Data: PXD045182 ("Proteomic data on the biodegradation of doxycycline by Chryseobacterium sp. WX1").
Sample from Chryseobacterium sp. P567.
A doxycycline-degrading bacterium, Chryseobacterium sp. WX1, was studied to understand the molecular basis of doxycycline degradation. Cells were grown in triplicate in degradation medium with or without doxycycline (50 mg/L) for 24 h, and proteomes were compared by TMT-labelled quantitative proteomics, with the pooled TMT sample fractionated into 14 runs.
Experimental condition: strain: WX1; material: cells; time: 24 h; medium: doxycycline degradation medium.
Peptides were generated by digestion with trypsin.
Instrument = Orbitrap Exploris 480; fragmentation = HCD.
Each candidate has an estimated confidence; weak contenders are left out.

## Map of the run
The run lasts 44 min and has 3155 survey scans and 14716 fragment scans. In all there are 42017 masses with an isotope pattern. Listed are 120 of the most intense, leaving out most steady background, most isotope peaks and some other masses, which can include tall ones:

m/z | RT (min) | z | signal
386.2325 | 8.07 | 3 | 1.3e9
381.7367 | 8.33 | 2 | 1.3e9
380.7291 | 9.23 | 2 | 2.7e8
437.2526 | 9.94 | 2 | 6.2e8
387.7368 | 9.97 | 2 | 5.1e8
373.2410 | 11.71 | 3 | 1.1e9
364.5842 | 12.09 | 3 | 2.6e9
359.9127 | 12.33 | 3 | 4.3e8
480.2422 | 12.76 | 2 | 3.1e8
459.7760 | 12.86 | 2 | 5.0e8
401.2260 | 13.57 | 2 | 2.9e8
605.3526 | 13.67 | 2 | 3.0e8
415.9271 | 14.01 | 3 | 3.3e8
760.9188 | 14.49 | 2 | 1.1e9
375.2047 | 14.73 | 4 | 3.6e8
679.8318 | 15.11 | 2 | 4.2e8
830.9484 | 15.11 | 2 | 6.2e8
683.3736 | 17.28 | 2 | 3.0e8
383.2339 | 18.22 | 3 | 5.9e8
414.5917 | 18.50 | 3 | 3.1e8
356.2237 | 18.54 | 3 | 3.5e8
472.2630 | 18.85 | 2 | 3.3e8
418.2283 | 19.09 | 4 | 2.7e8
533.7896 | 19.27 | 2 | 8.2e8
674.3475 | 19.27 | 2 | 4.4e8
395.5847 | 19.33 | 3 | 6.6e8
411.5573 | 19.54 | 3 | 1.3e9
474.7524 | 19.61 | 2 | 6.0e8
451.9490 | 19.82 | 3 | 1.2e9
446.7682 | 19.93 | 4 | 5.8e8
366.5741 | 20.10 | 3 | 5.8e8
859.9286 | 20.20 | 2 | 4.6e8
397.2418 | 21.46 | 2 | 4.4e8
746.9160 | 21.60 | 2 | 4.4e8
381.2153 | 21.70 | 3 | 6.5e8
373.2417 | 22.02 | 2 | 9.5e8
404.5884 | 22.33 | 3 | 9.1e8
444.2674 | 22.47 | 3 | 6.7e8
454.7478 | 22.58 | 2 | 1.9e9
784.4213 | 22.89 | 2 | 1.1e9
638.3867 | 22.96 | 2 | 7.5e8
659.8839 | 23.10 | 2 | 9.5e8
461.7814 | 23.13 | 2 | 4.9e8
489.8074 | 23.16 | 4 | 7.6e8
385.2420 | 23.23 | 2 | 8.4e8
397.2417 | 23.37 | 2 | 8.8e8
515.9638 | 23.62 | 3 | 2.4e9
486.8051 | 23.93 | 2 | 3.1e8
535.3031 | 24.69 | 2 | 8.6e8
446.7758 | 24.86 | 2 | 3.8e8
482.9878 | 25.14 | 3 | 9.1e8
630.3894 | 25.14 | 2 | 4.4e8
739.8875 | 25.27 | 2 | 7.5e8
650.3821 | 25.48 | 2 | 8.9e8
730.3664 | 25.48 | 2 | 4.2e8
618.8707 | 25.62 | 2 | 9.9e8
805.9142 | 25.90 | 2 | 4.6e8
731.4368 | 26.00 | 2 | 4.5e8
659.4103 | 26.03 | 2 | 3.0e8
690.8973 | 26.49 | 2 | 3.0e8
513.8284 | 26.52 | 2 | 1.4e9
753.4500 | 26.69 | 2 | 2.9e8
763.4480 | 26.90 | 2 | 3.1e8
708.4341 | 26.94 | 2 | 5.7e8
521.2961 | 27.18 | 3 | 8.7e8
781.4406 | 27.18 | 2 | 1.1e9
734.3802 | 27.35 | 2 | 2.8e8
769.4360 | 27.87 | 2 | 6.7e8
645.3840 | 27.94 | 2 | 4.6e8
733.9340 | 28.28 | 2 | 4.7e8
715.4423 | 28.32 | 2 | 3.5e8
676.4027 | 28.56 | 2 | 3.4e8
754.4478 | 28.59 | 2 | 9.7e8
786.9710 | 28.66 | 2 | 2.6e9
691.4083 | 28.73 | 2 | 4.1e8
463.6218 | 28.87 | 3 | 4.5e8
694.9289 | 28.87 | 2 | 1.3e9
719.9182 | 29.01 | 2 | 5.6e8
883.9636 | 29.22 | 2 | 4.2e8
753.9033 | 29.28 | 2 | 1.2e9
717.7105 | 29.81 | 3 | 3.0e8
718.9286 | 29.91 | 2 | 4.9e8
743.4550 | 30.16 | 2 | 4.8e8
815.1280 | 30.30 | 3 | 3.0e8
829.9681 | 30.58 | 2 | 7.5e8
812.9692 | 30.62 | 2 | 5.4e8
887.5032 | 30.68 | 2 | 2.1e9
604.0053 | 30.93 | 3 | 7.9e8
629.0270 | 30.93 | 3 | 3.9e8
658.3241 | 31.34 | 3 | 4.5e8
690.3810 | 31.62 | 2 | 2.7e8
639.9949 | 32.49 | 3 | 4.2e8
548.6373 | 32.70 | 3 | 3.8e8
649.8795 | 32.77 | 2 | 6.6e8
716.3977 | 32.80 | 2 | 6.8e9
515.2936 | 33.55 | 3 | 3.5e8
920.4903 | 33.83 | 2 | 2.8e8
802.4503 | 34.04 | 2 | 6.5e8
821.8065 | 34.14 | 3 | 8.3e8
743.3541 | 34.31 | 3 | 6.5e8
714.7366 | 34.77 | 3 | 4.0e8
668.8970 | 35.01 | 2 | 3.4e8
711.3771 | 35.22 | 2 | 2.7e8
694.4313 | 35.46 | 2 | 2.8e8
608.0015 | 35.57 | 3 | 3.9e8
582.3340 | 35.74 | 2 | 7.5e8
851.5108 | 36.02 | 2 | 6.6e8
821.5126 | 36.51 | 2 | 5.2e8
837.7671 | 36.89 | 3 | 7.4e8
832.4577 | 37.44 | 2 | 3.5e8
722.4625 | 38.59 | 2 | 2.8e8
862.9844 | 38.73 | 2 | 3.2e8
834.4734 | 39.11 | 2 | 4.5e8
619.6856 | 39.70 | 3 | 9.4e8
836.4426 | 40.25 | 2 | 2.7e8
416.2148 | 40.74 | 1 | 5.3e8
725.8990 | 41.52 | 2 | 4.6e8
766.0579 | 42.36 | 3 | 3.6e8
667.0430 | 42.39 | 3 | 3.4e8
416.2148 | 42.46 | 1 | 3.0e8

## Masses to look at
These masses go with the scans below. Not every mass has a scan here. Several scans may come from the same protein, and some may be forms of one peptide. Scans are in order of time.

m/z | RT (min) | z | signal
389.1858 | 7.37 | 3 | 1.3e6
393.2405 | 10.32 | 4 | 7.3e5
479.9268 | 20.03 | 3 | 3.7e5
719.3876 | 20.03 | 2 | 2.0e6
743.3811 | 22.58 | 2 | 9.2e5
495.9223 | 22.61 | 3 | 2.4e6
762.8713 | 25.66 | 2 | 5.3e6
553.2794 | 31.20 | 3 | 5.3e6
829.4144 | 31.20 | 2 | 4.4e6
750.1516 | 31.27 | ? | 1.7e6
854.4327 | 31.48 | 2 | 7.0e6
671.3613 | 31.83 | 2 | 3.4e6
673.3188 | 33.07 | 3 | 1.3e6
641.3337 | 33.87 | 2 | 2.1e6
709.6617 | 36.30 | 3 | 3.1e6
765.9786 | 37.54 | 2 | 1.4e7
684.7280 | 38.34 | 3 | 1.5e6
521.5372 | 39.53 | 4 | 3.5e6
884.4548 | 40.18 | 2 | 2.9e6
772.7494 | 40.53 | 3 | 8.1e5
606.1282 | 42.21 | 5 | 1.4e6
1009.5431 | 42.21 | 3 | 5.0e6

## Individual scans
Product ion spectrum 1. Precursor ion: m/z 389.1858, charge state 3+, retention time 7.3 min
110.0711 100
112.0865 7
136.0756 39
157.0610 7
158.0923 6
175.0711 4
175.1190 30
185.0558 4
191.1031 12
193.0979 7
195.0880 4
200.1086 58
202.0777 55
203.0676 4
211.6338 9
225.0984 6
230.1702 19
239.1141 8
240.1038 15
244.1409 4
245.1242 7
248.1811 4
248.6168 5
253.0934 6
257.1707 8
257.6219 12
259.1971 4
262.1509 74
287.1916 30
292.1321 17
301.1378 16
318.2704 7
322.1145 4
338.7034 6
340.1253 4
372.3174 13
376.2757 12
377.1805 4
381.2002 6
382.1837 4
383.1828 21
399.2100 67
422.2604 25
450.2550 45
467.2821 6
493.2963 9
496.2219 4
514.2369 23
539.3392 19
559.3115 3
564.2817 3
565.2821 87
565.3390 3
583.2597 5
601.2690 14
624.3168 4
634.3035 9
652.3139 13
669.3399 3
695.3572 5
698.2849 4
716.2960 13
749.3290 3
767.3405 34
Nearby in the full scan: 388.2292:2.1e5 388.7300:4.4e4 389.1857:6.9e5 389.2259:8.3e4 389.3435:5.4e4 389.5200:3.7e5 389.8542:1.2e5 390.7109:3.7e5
Peptide: [TMT6plex]-GYDSDHSR, probability 0.99
Protein: methylmalonyl-CoA mutase (EU348_13470, A0A411DP90, Chryseobacterium indologenes)
What each peak is:
110.0711 100 imm. H
112.0865 7 imm. R-NH3
136.0756 39 imm. Y
157.0610 7 ?
158.0923 6 y1-NH3
175.0711 4 int(DS-CO)
175.1190 30 y1
185.0558 4 int(DS-H2O)
191.1031 12 y3-H2O 2+
193.0979 7 ?
195.0880 4 ?
200.1086 58 y3 2+
202.0777 55 ?
203.0676 4 int(DS)
211.6338 9 ?
225.0984 6 int(HS)
230.1702 19 cleaved tag
239.1141 8 ?
240.1038 15 ?
244.1409 4 y2-H2O
245.1242 7 y2-NH3
248.1811 4 ?
248.6168 5 y4-H2O 2+
253.0934 6 int(DH)
257.1707 8 ?
257.6219 12 y4 2+
259.1971 4 a1
262.1509 74 y2
287.1916 30 b1
292.1321 17 y5-H2O 2+
301.1378 16 y5 2+
318.2704 7 ?
322.1145 4 int(SDH-H2O)
338.7034 6 ?
340.1253 4 int(SDH)
372.3174 13 ?
376.2757 12 ?
377.1805 4 ?
381.2002 6 y3-H2O
382.1837 4 y3-NH3
383.1828 21 prec-H2O 3+
399.2100 67 y3
422.2604 25 a2
450.2550 45 b2
467.2821 6 ?
493.2963 9 ?
496.2219 4 b7 2+
514.2369 23 y4
539.3392 19 ?
559.3115 3 ?
564.2817 3 ?
565.2821 87 b3
565.3390 3 ?
583.2597 5 y5-H2O
601.2690 14 y5
624.3168 4 a4
634.3035 9 b4-H2O
652.3139 13 b4
669.3399 3 ?
695.3572 5 ?
698.2849 4 y6-H2O
716.2960 13 y6
749.3290 3 b5-H2O
767.3405 34 b5

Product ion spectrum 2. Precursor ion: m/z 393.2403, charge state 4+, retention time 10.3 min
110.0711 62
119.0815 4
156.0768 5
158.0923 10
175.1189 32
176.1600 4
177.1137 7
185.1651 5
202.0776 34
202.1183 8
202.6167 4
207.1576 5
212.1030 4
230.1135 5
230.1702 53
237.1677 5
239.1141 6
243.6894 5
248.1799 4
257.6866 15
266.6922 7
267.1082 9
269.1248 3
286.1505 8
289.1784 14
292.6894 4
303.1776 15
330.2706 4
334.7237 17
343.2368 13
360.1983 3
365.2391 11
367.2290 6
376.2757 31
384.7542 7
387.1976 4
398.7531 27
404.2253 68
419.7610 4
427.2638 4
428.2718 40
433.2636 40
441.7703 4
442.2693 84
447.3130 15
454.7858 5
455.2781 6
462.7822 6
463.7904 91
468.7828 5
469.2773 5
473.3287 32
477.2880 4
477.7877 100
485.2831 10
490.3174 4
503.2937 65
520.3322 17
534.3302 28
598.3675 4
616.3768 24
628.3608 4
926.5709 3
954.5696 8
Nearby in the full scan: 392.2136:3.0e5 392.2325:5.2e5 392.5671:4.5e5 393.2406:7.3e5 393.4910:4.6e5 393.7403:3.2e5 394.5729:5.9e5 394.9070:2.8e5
Peptide: RK[TMT6plex]PGQSAIVTQR, probability 0.99
Protein: Chorismate synthase (aroC, A0A411DKH2, Chryseobacterium indologenes)
What each peak is:
110.0711 62 ?
119.0815 4 ?
156.0768 5 ?
158.0923 10 y1-NH3
175.1189 32 y1
176.1600 4 ?
177.1137 7 ?
185.1651 5 ?
202.0776 34 ?
202.1183 8 int(TQ-CO)
202.6167 4 y3 2+
207.1576 5 ?
212.1030 4 int(TQ-H2O)
230.1135 5 int(TQ)
230.1702 53 cleaved tag
237.1677 5 ?
239.1141 6 ?
243.6894 5 ?
248.1799 4 ?
257.6866 15 b2 2+
266.6922 7 ?
267.1082 9 ?
269.1248 3 ?
286.1505 8 y2-NH3
289.1784 14 ?
292.6894 4 ?
303.1776 15 y2
330.2706 4 ?
334.7237 17 b4 2+
343.2368 13 ?
360.1983 3 ?
365.2391 11 ?
367.2290 6 ?
376.2757 31 ?
384.7542 7 ?
387.1976 4 y3-NH3
398.7531 27 b5 2+
404.2253 68 y3
419.7610 4 ?
427.2638 4 ?
428.2718 40 ?
433.2636 40 b6-H2O 2+
441.7703 4 ?
442.2693 84 b6 2+
447.3130 15 ?
454.7858 5 ?
455.2781 6 ?
462.7822 6 ?
463.7904 91 ?
468.7828 5 b7-H2O 2+
469.2773 5 b7-NH3 2+
473.3287 32 ?
477.2880 4 ?
477.7877 100 b7 2+
485.2831 10 y4-H2O
490.3174 4 ?
503.2937 65 y4
520.3322 17 ?
534.3302 28 b8 2+
598.3675 4 y5-H2O
616.3768 24 y5
628.3608 4 ?
926.5709 3 a7
954.5696 8 b7

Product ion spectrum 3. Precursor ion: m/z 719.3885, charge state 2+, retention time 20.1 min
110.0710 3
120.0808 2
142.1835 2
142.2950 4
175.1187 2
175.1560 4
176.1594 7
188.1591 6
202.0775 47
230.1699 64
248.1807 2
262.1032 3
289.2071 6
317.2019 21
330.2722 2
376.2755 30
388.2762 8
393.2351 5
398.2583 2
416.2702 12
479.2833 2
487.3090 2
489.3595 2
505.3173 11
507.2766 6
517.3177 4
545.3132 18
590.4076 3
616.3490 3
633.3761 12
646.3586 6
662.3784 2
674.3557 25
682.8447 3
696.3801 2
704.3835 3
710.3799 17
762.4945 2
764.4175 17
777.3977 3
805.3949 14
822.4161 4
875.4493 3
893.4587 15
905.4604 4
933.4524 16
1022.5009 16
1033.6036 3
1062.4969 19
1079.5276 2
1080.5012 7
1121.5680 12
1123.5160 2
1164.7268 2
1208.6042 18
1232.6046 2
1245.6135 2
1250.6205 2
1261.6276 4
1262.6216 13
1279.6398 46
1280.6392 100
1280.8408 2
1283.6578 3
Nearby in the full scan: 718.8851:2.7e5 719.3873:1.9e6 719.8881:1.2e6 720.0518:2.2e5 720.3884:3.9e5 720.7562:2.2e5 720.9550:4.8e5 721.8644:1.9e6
Peptide: [TMT6plex]-SVEEMQEK[TMT6plex], probability 0.99
Protein: Uncharacterized protein (EU348_16240, A0A411DQI2, Chryseobacterium indologenes)
What each peak is:
110.0710 3 ?
120.0808 2 ?
142.1835 2 ?
142.2950 4 ?
175.1187 2 ?
175.1560 4 ?
176.1594 7 ?
188.1591 6 ?
202.0775 47 ?
230.1699 64 cleaved tag
248.1807 2 ?
262.1032 3 ?
289.2071 6 a1
317.2019 21 b1
330.2722 2 ?
376.2755 30 y1
388.2762 8 a2
393.2351 5 ?
398.2583 2 b2-H2O
416.2702 12 b2
479.2833 2 ?
487.3090 2 y2-H2O
489.3595 2 ?
505.3173 11 y2
507.2766 6 ?
517.3177 4 a3
545.3132 18 b3
590.4076 3 ?
616.3490 3 y3-NH3
633.3761 12 y3
646.3586 6 a4
662.3784 2 ?
674.3557 25 b4
682.8447 3 ?
696.3801 2 ?
704.3835 3 ?
710.3799 17 prec-H2O 2+
762.4945 2 ?
764.4175 17 y4
777.3977 3 a5
805.3949 14 b5
822.4161 4 ?
875.4493 3 y5-H2O
893.4587 15 y5
905.4604 4 a6
933.4524 16 b6
1022.5009 16 y6
1033.6036 3 ?
1062.4969 19 b7
1079.5276 2 ?
1080.5012 7 ?
1121.5680 12 y7
1123.5160 2 ?
1164.7268 2 ?
1208.6042 18 ?
1232.6046 2 ?
1245.6135 2 ?
1250.6205 2 ?
1261.6276 4 ?
1262.6216 13 ?
1279.6398 46 ?
1280.6392 100 ?
1280.8408 2 ?
1283.6578 3 ?

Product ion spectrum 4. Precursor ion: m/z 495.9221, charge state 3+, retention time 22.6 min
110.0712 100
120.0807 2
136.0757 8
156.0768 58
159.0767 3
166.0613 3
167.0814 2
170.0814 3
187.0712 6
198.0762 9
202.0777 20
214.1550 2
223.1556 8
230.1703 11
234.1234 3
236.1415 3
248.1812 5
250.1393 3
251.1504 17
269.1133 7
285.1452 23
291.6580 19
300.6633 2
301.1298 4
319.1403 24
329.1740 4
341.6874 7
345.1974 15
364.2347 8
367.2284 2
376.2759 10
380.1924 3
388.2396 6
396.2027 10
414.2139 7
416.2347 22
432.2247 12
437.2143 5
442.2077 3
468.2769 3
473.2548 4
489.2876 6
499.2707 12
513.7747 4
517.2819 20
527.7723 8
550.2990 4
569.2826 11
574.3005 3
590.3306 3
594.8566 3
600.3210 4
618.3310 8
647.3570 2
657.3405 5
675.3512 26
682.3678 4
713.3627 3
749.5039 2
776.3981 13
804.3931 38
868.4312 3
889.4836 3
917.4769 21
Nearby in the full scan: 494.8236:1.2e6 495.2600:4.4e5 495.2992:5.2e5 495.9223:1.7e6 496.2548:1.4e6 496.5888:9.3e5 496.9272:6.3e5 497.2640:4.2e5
Peptide: [TMT6plex]-DATTGELHLYH, probability 0.99
Protein: Large ribosomal subunit protein bL32 (rpmF, A0A0N1KR88, Chryseobacterium indologenes)
What each peak is:
110.0712 100 imm. H
120.0807 2 ?
136.0757 8 imm. Y
156.0768 58 y1
159.0767 3 int(TG)
166.0613 3 ?
167.0814 2 ?
170.0814 3 ?
187.0712 6 int(GE)
198.0762 9 ?
202.0777 20 ?
214.1550 2 ?
223.1556 8 int(LH-CO)
230.1703 11 cleaved tag
234.1234 3 ?
236.1415 3 ?
248.1812 5 ?
250.1393 3 ?
251.1504 17 int(LH)
269.1133 7 ?
285.1452 23 y4 2+
291.6580 19 ?
300.6633 2 ?
301.1298 4 y2-H2O
319.1403 24 y2
329.1740 4 ?
341.6874 7 y5 2+
345.1974 15 b1
364.2347 8 int(LHL)
367.2284 2 ?
376.2759 10 ?
380.1924 3 int(ELH)
388.2396 6 a2
396.2027 10 ?
414.2139 7 y3-H2O
416.2347 22 b2
432.2247 12 y3
437.2143 5 int(GELH)
442.2077 3 ?
468.2769 3 ?
473.2548 4 ?
489.2876 6 a3
499.2707 12 b3-H2O
513.7747 4 ?
517.2819 20 b3
527.7723 8 b8 2+
550.2990 4 ?
569.2826 11 y4
574.3005 3 ?
590.3306 3 a4
594.8566 3 ?
600.3210 4 b4-H2O
618.3310 8 b4
647.3570 2 a5
657.3405 5 b5-H2O
675.3512 26 b5
682.3678 4 y5
713.3627 3 ?
749.5039 2 ?
776.3981 13 a6
804.3931 38 b6
868.4312 3 y7
889.4836 3 a7
917.4769 21 b7

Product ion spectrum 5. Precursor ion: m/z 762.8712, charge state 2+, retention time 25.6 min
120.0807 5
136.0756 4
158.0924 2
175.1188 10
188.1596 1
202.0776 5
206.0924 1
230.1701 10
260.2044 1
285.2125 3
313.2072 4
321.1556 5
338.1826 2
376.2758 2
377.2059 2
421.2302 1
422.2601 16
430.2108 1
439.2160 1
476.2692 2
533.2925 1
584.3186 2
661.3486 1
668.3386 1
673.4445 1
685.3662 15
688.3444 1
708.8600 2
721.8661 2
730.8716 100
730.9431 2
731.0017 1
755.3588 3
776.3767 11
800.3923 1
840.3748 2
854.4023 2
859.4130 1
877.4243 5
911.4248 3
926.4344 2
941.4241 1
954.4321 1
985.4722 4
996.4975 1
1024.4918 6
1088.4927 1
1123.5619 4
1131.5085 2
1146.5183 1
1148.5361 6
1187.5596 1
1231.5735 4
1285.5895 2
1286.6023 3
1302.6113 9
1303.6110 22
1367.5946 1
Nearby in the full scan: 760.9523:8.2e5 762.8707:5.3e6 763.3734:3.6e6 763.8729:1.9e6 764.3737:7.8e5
Peptide: [TMT6plex]-M[Oxidation]YGQDTFVYR, probability 0.99
Protein: Uncharacterized protein (EU348_16240, A0A411DQI2, Chryseobacterium indologenes)
What each peak is:
120.0807 5 imm. F
136.0756 4 imm. Y
158.0924 2 y1-NH3
175.1188 10 y1
188.1596 1 ?
202.0776 5 ?
206.0924 1 ?
230.1701 10 cleaved tag
260.2044 1 ?
285.2125 3 ?
313.2072 4 ?
321.1556 5 y2-NH3
338.1826 2 y2
376.2758 2 ?
377.2059 2 b1
421.2302 1 ?
422.2601 16 ?
430.2108 1 ?
439.2160 1 ?
476.2692 2 b2-CH4SO
533.2925 1 b3-CH4SO
584.3186 2 y4
661.3486 1 b4-CH4SO
668.3386 1 y5-NH3
673.4445 1 ?
685.3662 15 y5
688.3444 1 ?
708.8600 2 ?
721.8661 2 ?
730.8716 100 prec-CH4SO 2+
730.9431 2 ?
731.0017 1 ?
755.3588 3 ?
776.3767 11 b5-CH4SO
800.3923 1 y6
840.3748 2 b5
854.4023 2 ?
859.4130 1 ?
877.4243 5 b6-CH4SO
911.4248 3 y7-NH3
926.4344 2 ?
941.4241 1 b6
954.4321 1 ?
985.4722 4 y8
996.4975 1 ?
1024.4918 6 b7-CH4SO
1088.4927 1 b7
1123.5619 4 b8-CH4SO
1131.5085 2 y9-NH3
1146.5183 1 ?
1148.5361 6 y9
1187.5596 1 b8
1231.5735 4 ?
1285.5895 2 ?
1286.6023 3 ?
1302.6113 9 ?
1303.6110 22 ?
1367.5946 1 ?

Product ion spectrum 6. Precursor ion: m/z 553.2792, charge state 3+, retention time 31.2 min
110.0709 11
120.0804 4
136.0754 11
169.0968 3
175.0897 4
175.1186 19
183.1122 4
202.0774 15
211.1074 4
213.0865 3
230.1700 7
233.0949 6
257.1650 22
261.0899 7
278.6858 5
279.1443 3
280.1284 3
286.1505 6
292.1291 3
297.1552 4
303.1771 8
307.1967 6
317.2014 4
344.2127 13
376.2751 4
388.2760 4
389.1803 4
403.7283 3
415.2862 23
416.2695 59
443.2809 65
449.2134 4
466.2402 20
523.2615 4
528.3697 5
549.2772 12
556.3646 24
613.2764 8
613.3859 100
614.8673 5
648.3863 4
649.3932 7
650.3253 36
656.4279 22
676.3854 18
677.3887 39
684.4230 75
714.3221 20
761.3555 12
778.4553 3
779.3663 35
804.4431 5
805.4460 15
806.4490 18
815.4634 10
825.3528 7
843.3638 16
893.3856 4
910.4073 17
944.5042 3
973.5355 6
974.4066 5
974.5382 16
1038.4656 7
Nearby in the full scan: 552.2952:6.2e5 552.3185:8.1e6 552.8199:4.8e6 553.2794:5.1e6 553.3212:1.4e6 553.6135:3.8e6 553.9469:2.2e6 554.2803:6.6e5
Peptide: [TMT6plex]-GGVLGAMETM[Oxidation]YQR, probability 0.99
Protein: Fused isobutyryl-CoA mutase (icmF, A0A1Z3W583, Chryseobacterium indologenes)
What each peak is:
110.0709 11 ?
120.0804 4 ?
136.0754 11 imm. Y
169.0968 3 ?
175.0897 4 ?
175.1186 19 y1
183.1122 4 ?
202.0774 15 ?
211.1074 4 ?
213.0865 3 ?
230.1700 7 cleaved tag
233.0949 6 int(ME-CO)
257.1650 22 ?
261.0899 7 int(ME)
278.6858 5 ?
279.1443 3 ?
280.1284 3 ?
286.1505 6 y2-NH3
292.1291 3 int(YQ)
297.1552 4 ?
303.1771 8 y2
307.1967 6 ?
317.2014 4 ?
344.2127 13 b2
376.2751 4 ?
388.2760 4 ?
389.1803 4 ?
403.7283 3 ?
415.2862 23 a3
416.2695 59 ?
443.2809 65 b3
449.2134 4 y3-NH3
466.2402 20 y3
523.2615 4 ?
528.3697 5 a4
549.2772 12 y4-CH4SO
556.3646 24 b4
613.2764 8 y4
613.3859 100 b5
614.8673 5 ?
648.3863 4 ?
649.3932 7 ?
650.3253 36 y5-CH4SO
656.4279 22 a6
676.3854 18 ?
677.3887 39 ?
684.4230 75 b6
714.3221 20 y5
761.3555 12 ?
778.4553 3 ?
779.3663 35 y6-CH4SO
804.4431 5 ?
805.4460 15 ?
806.4490 18 ?
815.4634 10 b7
825.3528 7 y6-H2O
843.3638 16 y6
893.3856 4 ?
910.4073 17 y7-CH4SO
944.5042 3 b8
973.5355 6 ?
974.4066 5 y7
974.5382 16 ?
1038.4656 7 y9-CH4SO

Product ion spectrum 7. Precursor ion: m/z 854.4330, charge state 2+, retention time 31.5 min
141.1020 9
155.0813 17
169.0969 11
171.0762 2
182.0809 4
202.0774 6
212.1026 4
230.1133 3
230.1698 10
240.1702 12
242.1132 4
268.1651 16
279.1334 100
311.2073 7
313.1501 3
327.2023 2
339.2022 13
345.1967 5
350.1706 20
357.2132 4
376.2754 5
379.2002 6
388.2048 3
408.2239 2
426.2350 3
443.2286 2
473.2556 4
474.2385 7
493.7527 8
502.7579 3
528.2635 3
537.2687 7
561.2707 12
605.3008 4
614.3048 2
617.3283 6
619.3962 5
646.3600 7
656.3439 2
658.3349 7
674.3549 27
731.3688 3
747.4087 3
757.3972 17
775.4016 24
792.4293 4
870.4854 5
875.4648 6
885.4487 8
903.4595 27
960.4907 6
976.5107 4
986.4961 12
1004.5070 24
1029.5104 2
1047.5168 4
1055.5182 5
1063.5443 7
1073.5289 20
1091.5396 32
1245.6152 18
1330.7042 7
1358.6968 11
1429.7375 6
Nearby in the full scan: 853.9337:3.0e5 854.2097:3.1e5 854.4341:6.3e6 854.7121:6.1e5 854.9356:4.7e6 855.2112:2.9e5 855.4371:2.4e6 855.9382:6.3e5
Peptide: [TMT6plex]-DESLTQTSPGIAPY, probability 0.99
Protein: methylmalonyl-CoA mutase (EU348_13470, A0A411DP90, Chryseobacterium indologenes)
What each peak is:
141.1020 9 int(AP-CO)
155.0813 17 int(PG)
169.0969 11 int(AP)
171.0762 2 ?
182.0809 4 y1
202.0774 6 ?
212.1026 4 int(TQ-H2O)
230.1133 3 int(TQ)
230.1698 10 cleaved tag
240.1702 12 ?
242.1132 4 int(SPG)
268.1651 16 int(PGI)
279.1334 100 y2
311.2073 7 ?
313.1501 3 ?
327.2023 2 ?
339.2022 13 int(PGIA)
345.1967 5 b1
350.1706 20 y3
357.2132 4 ?
376.2754 5 ?
379.2002 6 ?
388.2048 3 ?
408.2239 2 ?
426.2350 3 ?
443.2286 2 ?
473.2556 4 ?
474.2385 7 b2
493.7527 8 ?
502.7579 3 ?
528.2635 3 ?
537.2687 7 ?
561.2707 12 b3
605.3008 4 ?
614.3048 2 ?
617.3283 6 y6
619.3962 5 ?
646.3600 7 a4
656.3439 2 b4-H2O
658.3349 7 ?
674.3549 27 b4
731.3688 3 ?
747.4087 3 a5
757.3972 17 b5-H2O
775.4016 24 b5
792.4293 4 ?
870.4854 5 ?
875.4648 6 a6
885.4487 8 b6-H2O
903.4595 27 b6
960.4907 6 ?
976.5107 4 a7
986.4961 12 b7-H2O
1004.5070 24 b7
1029.5104 2 ?
1047.5168 4 ?
1055.5182 5 ?
1063.5443 7 a8
1073.5289 20 b8-H2O
1091.5396 32 b8
1245.6152 18 b10
1330.7042 7 a11
1358.6968 11 b11
1429.7375 6 b12

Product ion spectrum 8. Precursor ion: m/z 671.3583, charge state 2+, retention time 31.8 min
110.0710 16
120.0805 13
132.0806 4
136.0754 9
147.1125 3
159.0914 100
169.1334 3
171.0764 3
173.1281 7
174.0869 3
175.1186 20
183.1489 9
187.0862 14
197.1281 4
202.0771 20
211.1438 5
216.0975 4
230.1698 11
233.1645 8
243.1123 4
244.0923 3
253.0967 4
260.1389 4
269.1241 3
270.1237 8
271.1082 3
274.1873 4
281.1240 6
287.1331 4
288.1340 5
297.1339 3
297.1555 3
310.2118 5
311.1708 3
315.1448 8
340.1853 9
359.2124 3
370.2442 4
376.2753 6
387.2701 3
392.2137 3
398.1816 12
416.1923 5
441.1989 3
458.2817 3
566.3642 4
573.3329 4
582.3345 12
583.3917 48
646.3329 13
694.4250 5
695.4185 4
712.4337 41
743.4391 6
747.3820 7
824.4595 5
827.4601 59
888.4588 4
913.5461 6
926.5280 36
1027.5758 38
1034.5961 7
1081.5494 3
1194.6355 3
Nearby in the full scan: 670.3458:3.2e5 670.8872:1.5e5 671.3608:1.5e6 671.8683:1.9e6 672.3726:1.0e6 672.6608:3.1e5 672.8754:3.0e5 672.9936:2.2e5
Peptide: GAWTVDEPVLVR, probability 0.99
Protein: a variant or close relative of 3,4-dihydroxy-2-butanone 4-phosphate synthase (ribB, A0A411DK72, Chryseobacterium indologenes)
What each peak is:
110.0710 16 ?
120.0805 13 ?
132.0806 4 ?
136.0754 9 ?
147.1125 3 ?
159.0914 100 imm. W
169.1334 3 int(PV-CO)
171.0764 3 ?
173.1281 7 ?
174.0869 3 ?
175.1186 20 y1
183.1489 9 ?
187.0862 14 ?
197.1281 4 int(PV)
202.0771 20 ?
211.1438 5 ?
216.0975 4 ?
230.1698 11 ?
233.1645 8 ?
243.1123 4 ?
244.0923 3 ?
253.0967 4 ?
260.1389 4 int(WT-CO)
269.1241 3 ?
270.1237 8 int(WT-H2O)
271.1082 3 ?
274.1873 4 y2
281.1240 6 ?
287.1331 4 ?
288.1340 5 int(WT)
297.1339 3 b3-H2O
297.1555 3 ?
310.2118 5 int(PVL)
311.1708 3 ?
315.1448 8 b3
340.1853 9 ?
359.2124 3 ?
370.2442 4 y3-NH3
376.2753 6 ?
387.2701 3 y3
392.2137 3 ?
398.1816 12 b4-H2O
416.1923 5 b4
441.1989 3 int(VDEP)
458.2817 3 ?
566.3642 4 y5-NH3
573.3329 4 ?
582.3345 12 ?
583.3917 48 y5
646.3329 13 ?
694.4250 5 y6-H2O
695.4185 4 ?
712.4337 41 y6
743.4391 6 ?
747.3820 7 ?
824.4595 5 ?
827.4601 59 y7
888.4588 4 ?
913.5461 6 ?
926.5280 36 y8
1027.5758 38 y9
1034.5961 7 ?
1081.5494 3 ?
1194.6355 3 ?

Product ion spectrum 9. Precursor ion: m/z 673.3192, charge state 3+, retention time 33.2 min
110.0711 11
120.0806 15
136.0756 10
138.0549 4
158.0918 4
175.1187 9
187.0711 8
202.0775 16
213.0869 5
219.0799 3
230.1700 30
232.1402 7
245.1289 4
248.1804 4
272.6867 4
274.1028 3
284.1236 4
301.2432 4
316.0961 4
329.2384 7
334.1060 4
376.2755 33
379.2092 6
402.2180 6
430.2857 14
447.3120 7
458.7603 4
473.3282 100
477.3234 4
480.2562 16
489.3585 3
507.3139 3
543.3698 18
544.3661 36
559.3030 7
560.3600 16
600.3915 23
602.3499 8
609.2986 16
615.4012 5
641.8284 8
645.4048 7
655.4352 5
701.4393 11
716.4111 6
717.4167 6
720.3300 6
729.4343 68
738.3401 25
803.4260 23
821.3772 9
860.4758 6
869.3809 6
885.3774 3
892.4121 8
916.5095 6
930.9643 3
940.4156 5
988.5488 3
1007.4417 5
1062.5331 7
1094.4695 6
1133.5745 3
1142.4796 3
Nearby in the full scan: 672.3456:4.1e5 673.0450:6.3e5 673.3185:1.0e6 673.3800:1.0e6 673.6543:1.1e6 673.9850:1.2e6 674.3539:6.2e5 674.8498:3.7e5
Peptide: [TMT6plex]-VTLGEMSDAM[Oxidation]EETFGR, probability 0.70; or [TMT6plex]-VTLGEM[Oxidation]SDAMEETFGR, probability 0.25
Protein: a variant or close relative of methylmalonyl-CoA mutase (EU348_13470, A0A411DP90, Chryseobacterium indologenes)
What each peak is (best match):
110.0711 11 ?
120.0806 15 imm. F
136.0756 10 ?
138.0549 4 ?
158.0918 4 y1-NH3
175.1187 9 y1
187.0711 8 ?
202.0775 16 ?
213.0869 5 ?
219.0799 3 ?
230.1700 30 cleaved tag
232.1402 7 y2
245.1289 4 ?
248.1804 4 ?
272.6867 4 ?
274.1028 3 int(SDA)
284.1236 4 ?
301.2432 4 a1
316.0961 4 int(MSD-H2O)
329.2384 7 b1
334.1060 4 int(MSD)
376.2755 33 ?
379.2092 6 y3
402.2180 6 ?
430.2857 14 b2
447.3120 7 ?
458.7603 4 ?
473.3282 100 ?
477.3234 4 ?
480.2562 16 y4
489.3585 3 ?
507.3139 3 ?
543.3698 18 b3
544.3661 36 ?
559.3030 7 ?
560.3600 16 ?
600.3915 23 b4
602.3499 8 ?
609.2986 16 y5
615.4012 5 ?
641.8284 8 ?
645.4048 7 ?
655.4352 5 ?
701.4393 11 a5
716.4111 6 ?
717.4167 6 ?
720.3300 6 y6-H2O
729.4343 68 b5
738.3401 25 y6
803.4260 23 ?
821.3772 9 y7-CH4SO
860.4758 6 b6
869.3809 6 ?
885.3774 3 y7
892.4121 8 y8-CH4SO
916.5095 6 ?
930.9643 3 ?
940.4156 5 ?
988.5488 3 ?
1007.4417 5 y9-CH4SO
1062.5331 7 b8
1094.4695 6 y10-CH4SO
1133.5745 3 b9
1142.4796 3 ?
Looks chimeric with: [TMT6plex]-GNSALMIAETANAPAK[TMT6plex] [z=3] - 376.2755 -> y1, 447.3120 -> y2, 544.3661 -> y3, 559.3030 -> b4, 615.4012 -> y4, 803.4260 -> b6, 916.5095 -> b7

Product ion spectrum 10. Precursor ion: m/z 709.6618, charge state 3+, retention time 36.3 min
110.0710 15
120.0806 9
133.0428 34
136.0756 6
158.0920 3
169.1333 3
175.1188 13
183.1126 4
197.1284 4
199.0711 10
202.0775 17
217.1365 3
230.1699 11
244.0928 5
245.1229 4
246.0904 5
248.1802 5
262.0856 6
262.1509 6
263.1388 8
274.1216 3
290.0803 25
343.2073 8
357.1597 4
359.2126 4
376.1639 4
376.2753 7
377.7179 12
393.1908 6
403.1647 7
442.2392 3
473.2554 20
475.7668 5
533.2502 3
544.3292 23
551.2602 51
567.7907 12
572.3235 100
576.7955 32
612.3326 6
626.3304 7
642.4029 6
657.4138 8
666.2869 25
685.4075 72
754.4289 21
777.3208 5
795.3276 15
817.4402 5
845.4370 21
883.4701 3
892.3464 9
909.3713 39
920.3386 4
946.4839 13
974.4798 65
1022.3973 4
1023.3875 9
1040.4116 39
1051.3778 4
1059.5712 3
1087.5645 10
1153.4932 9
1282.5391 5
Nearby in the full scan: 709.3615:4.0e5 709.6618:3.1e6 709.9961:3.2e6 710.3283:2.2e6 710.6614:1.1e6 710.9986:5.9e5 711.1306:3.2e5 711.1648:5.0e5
Peptide: [TMT6plex]-EGGVIC[Carbamidomethyl]EIMNEDGTMSR, probability 0.99
Protein: 3,4-dihydroxy-2-butanone 4-phosphate synthase (ribB, A0A411DK72, Chryseobacterium indologenes)
What each peak is:
110.0710 15 ?
120.0806 9 ?
133.0428 34 imm. C(cam)
136.0756 6 ?
158.0920 3 y1-NH3
169.1333 3 ?
175.1188 13 y1
183.1126 4 ?
197.1284 4 ?
199.0711 10 ?
202.0775 17 ?
217.1365 3 ?
230.1699 11 cleaved tag
244.0928 5 int(NE)
245.1229 4 y2-NH3
246.0904 5 int(MN)
248.1802 5 ?
262.0856 6 int(C[Carbamidomethyl]E-CO)
262.1509 6 y2
263.1388 8 ?
274.1216 3 int(IC[Carbamidomethyl])
290.0803 25 int(C[Carbamidomethyl]E)
343.2073 8 ?
357.1597 4 ?
359.2126 4 b1
376.1639 4 y3-NH3
376.2753 7 ?
377.7179 12 ?
393.1908 6 y3
403.1647 7 int(IC[Carbamidomethyl]E)
442.2392 3 ?
473.2554 20 b3
475.7668 5 ?
533.2502 3 y5-H2O
544.3292 23 a4
551.2602 51 y5
567.7907 12 ?
572.3235 100 b4
576.7955 32 ?
612.3326 6 ?
626.3304 7 ?
642.4029 6 ?
657.4138 8 a5
666.2869 25 y6
685.4075 72 b5
754.4289 21 ?
777.3208 5 y7-H2O
795.3276 15 y7
817.4402 5 a6
845.4370 21 b6
883.4701 3 ?
892.3464 9 y8-NH3
909.3713 39 y8
920.3386 4 ?
946.4839 13 a7
974.4798 65 b7
1022.3973 4 y9-H2O
1023.3875 9 y9-NH3
1040.4116 39 y9
1051.3778 4 ?
1059.5712 3 a8
1087.5645 10 b8
1153.4932 9 y10
1282.5391 5 y11

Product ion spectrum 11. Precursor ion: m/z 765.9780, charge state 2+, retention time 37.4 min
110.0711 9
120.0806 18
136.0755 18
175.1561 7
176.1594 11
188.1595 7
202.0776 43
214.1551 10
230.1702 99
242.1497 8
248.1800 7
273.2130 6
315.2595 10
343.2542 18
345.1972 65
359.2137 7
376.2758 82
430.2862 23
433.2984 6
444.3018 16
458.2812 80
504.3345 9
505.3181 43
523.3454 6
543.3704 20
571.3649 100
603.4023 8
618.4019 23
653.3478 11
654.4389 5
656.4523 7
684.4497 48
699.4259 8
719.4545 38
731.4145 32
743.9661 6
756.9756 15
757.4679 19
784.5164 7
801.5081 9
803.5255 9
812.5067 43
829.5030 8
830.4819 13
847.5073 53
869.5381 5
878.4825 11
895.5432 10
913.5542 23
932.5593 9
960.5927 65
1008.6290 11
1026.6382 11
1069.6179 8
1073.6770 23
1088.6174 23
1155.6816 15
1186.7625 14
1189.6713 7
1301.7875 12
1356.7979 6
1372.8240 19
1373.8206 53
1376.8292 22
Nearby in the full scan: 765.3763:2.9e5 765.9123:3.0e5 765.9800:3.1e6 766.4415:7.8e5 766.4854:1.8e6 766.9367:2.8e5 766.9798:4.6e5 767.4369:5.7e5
Peptide: [TMT6plex]-DLIIQTIEK[TMT6plex], probability 0.99
Protein: DUF4919 domain-containing protein (EU348_01215, A0A411DHP5, Chryseobacterium indologenes)
What each peak is:
110.0711 9 ?
120.0806 18 ?
136.0755 18 ?
175.1561 7 ?
176.1594 11 ?
188.1595 7 ?
202.0776 43 ?
214.1551 10 int(IQ-CO)
230.1702 99 cleaved tag
242.1497 8 int(IQ)
248.1800 7 ?
273.2130 6 ?
315.2595 10 ?
343.2542 18 ?
345.1972 65 b1
359.2137 7 ?
376.2758 82 y1
430.2862 23 a2
433.2984 6 ?
444.3018 16 ?
458.2812 80 b2
504.3345 9 ?
505.3181 43 y2
523.3454 6 ?
543.3704 20 a3
571.3649 100 b3
603.4023 8 ?
618.4019 23 y3
653.3478 11 ?
654.4389 5 ?
656.4523 7 a4
684.4497 48 b4
699.4259 8 ?
719.4545 38 y4
731.4145 32 ?
743.9661 6 ?
756.9756 15 prec-H2O 2+
757.4679 19 prec-NH3 2+
784.5164 7 a5
801.5081 9 ?
803.5255 9 ?
812.5067 43 b5
829.5030 8 y5-H2O
830.4819 13 y5-NH3
847.5073 53 y5
869.5381 5 ?
878.4825 11 ?
895.5432 10 b6-H2O
913.5542 23 b6
932.5593 9 ?
960.5927 65 y6
1008.6290 11 b7-H2O
1026.6382 11 b7
1069.6179 8 ?
1073.6770 23 y7
1088.6174 23 ?
1155.6816 15 b8
1186.7625 14 y8
1189.6713 7 ?
1301.7875 12 ?
1356.7979 6 ?
1372.8240 19 ?
1373.8206 53 ?
1376.8292 22 ?

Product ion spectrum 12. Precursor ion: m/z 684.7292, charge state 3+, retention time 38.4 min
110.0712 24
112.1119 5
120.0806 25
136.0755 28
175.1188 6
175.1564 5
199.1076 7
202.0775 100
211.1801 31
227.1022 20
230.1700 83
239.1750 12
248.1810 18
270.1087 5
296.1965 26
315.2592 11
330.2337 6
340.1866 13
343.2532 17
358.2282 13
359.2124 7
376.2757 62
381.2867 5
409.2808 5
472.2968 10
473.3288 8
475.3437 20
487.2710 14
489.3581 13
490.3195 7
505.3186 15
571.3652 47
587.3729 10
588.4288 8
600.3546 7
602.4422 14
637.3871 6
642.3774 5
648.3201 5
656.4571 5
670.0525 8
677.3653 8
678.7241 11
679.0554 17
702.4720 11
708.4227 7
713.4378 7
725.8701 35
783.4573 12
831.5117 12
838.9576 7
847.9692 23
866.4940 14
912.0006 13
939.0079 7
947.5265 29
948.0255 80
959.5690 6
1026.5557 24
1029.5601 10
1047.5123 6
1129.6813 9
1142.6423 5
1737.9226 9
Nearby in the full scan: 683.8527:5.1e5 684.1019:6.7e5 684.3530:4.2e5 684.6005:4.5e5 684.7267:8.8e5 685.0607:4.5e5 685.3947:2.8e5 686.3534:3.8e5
Peptide: none found

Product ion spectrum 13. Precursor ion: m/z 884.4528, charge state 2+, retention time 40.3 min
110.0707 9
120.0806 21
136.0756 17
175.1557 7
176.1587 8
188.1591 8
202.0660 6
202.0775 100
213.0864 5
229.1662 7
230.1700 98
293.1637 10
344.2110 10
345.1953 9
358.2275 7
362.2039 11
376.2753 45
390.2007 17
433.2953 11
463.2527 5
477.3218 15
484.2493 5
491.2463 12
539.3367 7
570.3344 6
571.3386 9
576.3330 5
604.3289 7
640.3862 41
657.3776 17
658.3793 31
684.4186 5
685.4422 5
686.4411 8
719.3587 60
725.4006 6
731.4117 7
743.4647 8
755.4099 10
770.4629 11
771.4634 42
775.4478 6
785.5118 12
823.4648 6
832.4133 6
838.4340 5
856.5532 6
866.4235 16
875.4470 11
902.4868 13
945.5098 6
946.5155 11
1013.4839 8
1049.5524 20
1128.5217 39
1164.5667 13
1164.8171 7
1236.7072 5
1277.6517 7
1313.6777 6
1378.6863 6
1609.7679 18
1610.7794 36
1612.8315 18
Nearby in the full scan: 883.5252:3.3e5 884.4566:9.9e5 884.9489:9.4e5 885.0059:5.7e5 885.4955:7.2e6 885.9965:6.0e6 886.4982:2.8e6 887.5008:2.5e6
Peptide: [TMT6plex]-C[Carbamidomethyl]TLDFFDYTK[TMT6plex], probability 0.99
Protein: YncE family protein (EU348_12570, A0A411DNP5, Chryseobacterium indologenes)
What each peak is:
110.0707 9 ?
120.0806 21 imm. F
136.0756 17 imm. Y
175.1557 7 ?
176.1587 8 ?
188.1591 8 ?
202.0660 6 ?
202.0775 100 ?
213.0864 5 ?
229.1662 7 ?
230.1700 98 cleaved tag
293.1637 10 ?
344.2110 10 ?
345.1953 9 ?
358.2275 7 ?
362.2039 11 a1
376.2753 45 y1
390.2007 17 b1
433.2953 11 ?
463.2527 5 a2
477.3218 15 y2
484.2493 5 ?
491.2463 12 b2
539.3367 7 ?
570.3344 6 ?
571.3386 9 ?
576.3330 5 a3
604.3289 7 b3
640.3862 41 y3
657.3776 17 ?
658.3793 31 ?
684.4186 5 ?
685.4422 5 ?
686.4411 8 ?
719.3587 60 b4
725.4006 6 ?
731.4117 7 ?
743.4647 8 ?
755.4099 10 y4
770.4629 11 ?
771.4634 42 ?
775.4478 6 ?
785.5118 12 ?
823.4648 6 ?
832.4133 6 ?
838.4340 5 a5
856.5532 6 ?
866.4235 16 b5
875.4470 11 prec-H2O 2+
902.4868 13 y5
945.5098 6 ?
946.5155 11 ?
1013.4839 8 b6
1049.5524 20 y6
1128.5217 39 b7
1164.5667 13 y7
1164.8171 7 ?
1236.7072 5 ?
1277.6517 7 y8
1313.6777 6 ?
1378.6863 6 y9
1609.7679 18 ?
1610.7794 36 ?
1612.8315 18 ?

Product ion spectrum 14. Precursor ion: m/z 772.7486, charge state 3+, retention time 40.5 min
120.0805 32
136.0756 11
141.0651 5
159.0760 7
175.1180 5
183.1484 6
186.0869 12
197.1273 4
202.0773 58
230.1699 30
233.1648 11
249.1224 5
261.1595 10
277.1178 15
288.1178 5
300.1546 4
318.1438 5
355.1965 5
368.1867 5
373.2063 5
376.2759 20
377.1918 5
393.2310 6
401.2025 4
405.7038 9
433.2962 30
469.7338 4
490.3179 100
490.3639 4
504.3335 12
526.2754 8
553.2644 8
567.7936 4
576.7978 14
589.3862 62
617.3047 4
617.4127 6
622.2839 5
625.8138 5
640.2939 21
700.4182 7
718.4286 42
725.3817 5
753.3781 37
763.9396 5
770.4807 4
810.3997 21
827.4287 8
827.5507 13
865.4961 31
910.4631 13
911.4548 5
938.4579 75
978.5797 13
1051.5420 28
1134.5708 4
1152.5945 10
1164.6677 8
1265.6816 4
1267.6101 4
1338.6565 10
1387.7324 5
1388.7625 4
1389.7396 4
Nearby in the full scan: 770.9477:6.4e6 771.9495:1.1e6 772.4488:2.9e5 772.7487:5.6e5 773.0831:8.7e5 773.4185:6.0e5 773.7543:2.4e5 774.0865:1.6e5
Peptide: [TMT6plex]-YC[Carbamidomethyl]SLGQITN[Deamidated]ALFEVGGK[TMT6plex], probability 0.98
Protein: Fused isobutyryl-CoA mutase (icmF, A0A1Z3W583, Chryseobacterium indologenes)
What each peak is:
120.0805 32 imm. F
136.0756 11 imm. Y
141.0651 5 ?
159.0760 7 ?
175.1180 5 ?
183.1484 6 ?
186.0869 12 int(GQ)
197.1273 4 ?
202.0773 58 ?
230.1699 30 cleaved tag
233.1648 11 int(LF-CO)
249.1224 5 int(FE-CO)
261.1595 10 int(LF)
277.1178 15 int(FE)
288.1178 5 int(TN[Deamidated]A)
300.1546 4 int(N[Deamidated]AL)
318.1438 5 ?
355.1965 5 ?
368.1867 5 ?
373.2063 5 ?
376.2759 20 y1
377.1918 5 ?
393.2310 6 b1
401.2025 4 int(ITN[Deamidated]A)
405.7038 9 ?
433.2962 30 y2
469.7338 4 ?
490.3179 100 y3
490.3639 4 ?
504.3335 12 ?
526.2754 8 ?
553.2644 8 b2
567.7936 4 ?
576.7978 14 ?
589.3862 62 y4
617.3047 4 ?
617.4127 6 ?
622.2839 5 b3-H2O
625.8138 5 ?
640.2939 21 b3
700.4182 7 y5-H2O
718.4286 42 y5
725.3817 5 a4
753.3781 37 b4
763.9396 5 ?
770.4807 4 ?
810.3997 21 b5
827.4287 8 ?
827.5507 13 ?
865.4961 31 y6
910.4631 13 a6
911.4548 5 ?
938.4579 75 b6
978.5797 13 y7
1051.5420 28 b7
1134.5708 4 b8-H2O
1152.5945 10 b8
1164.6677 8 ?
1265.6816 4 y10
1267.6101 4 b9
1338.6565 10 b10
1387.7324 5 ?
1388.7625 4 ?
1389.7396 4 ?

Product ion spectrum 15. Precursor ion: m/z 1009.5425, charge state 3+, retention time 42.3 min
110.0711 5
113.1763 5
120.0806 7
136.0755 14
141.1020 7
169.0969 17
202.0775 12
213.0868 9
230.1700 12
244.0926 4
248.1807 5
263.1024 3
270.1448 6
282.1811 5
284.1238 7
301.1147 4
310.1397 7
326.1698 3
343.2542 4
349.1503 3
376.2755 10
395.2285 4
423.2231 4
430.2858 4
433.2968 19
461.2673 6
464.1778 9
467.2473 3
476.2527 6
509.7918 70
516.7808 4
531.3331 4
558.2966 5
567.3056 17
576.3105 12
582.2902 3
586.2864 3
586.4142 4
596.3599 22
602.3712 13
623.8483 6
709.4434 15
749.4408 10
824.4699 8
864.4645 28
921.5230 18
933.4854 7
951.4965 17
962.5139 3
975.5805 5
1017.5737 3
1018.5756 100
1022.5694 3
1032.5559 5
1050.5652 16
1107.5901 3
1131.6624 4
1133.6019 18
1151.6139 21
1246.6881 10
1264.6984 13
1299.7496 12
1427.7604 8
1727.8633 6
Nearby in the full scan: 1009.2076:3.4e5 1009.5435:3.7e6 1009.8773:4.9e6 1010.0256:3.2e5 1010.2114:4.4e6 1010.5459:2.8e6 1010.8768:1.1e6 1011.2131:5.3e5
Peptide: [TMT6plex]-LSTAFDSVTLYGQDPALPPDIYGK[TMT6plex], probability 0.99
Protein: Fused isobutyryl-CoA mutase (icmF, A0A1Z3W583, Chryseobacterium indologenes)
What each peak is:
110.0711 5 ?
113.1763 5 ?
120.0806 7 imm. F
136.0755 14 imm. Y
141.1020 7 int(PA-CO)
169.0969 17 int(PA)
202.0775 12 ?
213.0868 9 int(DP)
230.1700 12 cleaved tag
244.0926 4 int(QD)
248.1807 5 ?
263.1024 3 int(FD)
270.1448 6 ?
282.1811 5 int(PAL)
284.1238 7 int(DPA)
301.1147 4 int(GQD)
310.1397 7 int(PPD)
326.1698 3 int(PDI)
343.2542 4 b1
349.1503 3 int(YGQ)
376.2755 10 y1
395.2285 4 ?
423.2231 4 int(LPPD)
430.2858 4 b2
433.2968 19 y2
461.2673 6 y6 2+
464.1778 9 int(YGQD)
467.2473 3 ?
476.2527 6 ?
509.7918 70 y7 2+
516.7808 4 ?
531.3331 4 b3
558.2966 5 ?
567.3056 17 ?
576.3105 12 ?
582.2902 3 ?
586.2864 3 int(PPDIY)
586.4142 4 ?
596.3599 22 y3
602.3712 13 b4
623.8483 6 ?
709.4434 15 y4
749.4408 10 b5
824.4699 8 y5
864.4645 28 b6
921.5230 18 y6
933.4854 7 b7-H2O
951.4965 17 b7
962.5139 3 ?
975.5805 5 ?
1017.5737 3 ?
1018.5756 100 y7
1022.5694 3 a8
1032.5559 5 b8-H2O
1050.5652 16 b8
1107.5901 3 ?
1131.6624 4 y8
1133.6019 18 b9-H2O
1151.6139 21 b9
1246.6881 10 b10-H2O
1264.6984 13 b10
1299.7496 12 y10
1427.7604 8 b11
1727.8633 6 b14

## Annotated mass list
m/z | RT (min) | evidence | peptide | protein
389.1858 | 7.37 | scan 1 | [TMT6plex]-GYDSDHSR | methylmalonyl-CoA mutase (A0A411DP90)
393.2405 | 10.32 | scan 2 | RK[TMT6plex]PGQSAIVTQR | aroC
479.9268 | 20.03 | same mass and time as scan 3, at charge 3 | [TMT6plex]-SVEEMQEK[TMT6plex] | Uncharacterized protein (A0A411DQI2)
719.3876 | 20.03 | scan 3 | [TMT6plex]-SVEEMQEK[TMT6plex] | Uncharacterized protein (A0A411DQI2)
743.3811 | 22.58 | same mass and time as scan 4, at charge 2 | [TMT6plex]-DATTGELHLYH | rpmF
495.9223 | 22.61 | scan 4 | [TMT6plex]-DATTGELHLYH | rpmF
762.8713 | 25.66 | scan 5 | [TMT6plex]-M[Oxidation]YGQDTFVYR | Uncharacterized protein (A0A411DQI2)
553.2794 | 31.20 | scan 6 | [TMT6plex]-GGVLGAMETM[Oxidation]YQR | icmF
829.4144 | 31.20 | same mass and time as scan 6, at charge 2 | [TMT6plex]-GGVLGAMETM[Oxidation]YQR | icmF
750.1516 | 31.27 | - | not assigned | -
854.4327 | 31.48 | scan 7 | [TMT6plex]-DESLTQTSPGIAPY | methylmalonyl-CoA mutase (A0A411DP90)
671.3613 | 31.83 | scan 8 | GAWTVDEPVLVR | a variant or close relative of ribB
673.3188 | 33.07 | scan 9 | [TMT6plex]-VTLGEMSDAM[Oxidation]EETFGR (site uncertain) | a variant or close relative of methylmalonyl-CoA mutase (A0A411DP90)
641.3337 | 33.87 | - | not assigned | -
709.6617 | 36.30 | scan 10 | [TMT6plex]-EGGVIC[Carbamidomethyl]EIMNEDGTMSR | ribB
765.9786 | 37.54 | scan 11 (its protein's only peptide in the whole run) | [TMT6plex]-DLIIQTIEK[TMT6plex] | DUF4919 domain-containing protein (A0A411DHP5) (rests on one peptide)
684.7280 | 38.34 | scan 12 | not assigned | -
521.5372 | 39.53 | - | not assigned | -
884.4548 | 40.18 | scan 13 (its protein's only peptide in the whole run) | [TMT6plex]-C[Carbamidomethyl]TLDFFDYTK[TMT6plex] | YncE family protein (A0A411DNP5) (rests on one peptide)
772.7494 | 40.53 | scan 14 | [TMT6plex]-YC[Carbamidomethyl]SLGQITN[Deamidated]ALFEVGGK[TMT6plex] | icmF
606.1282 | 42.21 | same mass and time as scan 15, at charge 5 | [TMT6plex]-LSTAFDSVTLYGQDPALPPDIYGK[TMT6plex] | icmF
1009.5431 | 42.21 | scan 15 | [TMT6plex]-LSTAFDSVTLYGQDPALPPDIYGK[TMT6plex] | icmF

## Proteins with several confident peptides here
- Scans 1, 7 and 9: 3 peptides of methylmalonyl-CoA mutase (EU348_13470, A0A411DP90, Chryseobacterium indologenes) or of its close relatives.
- Scans 3 and 5: 2 peptides of Uncharacterized protein (EU348_16240, A0A411DQI2, Chryseobacterium indologenes). These scans cover residues 115-122 and 301-310 of its 584 residues.
- Scans 6, 14 and 15: 3 peptides of Fused isobutyryl-CoA mutase (icmF, A0A1Z3W583, Chryseobacterium indologenes). These scans cover residues 601-624, 988-1000 and 1094-1110 of its 1115 residues.
- Scans 8 and 10: 2 peptides of 3,4-dihydroxy-2-butanone 4-phosphate synthase (ribB, A0A411DK72, Chryseobacterium indologenes) or of its close relatives.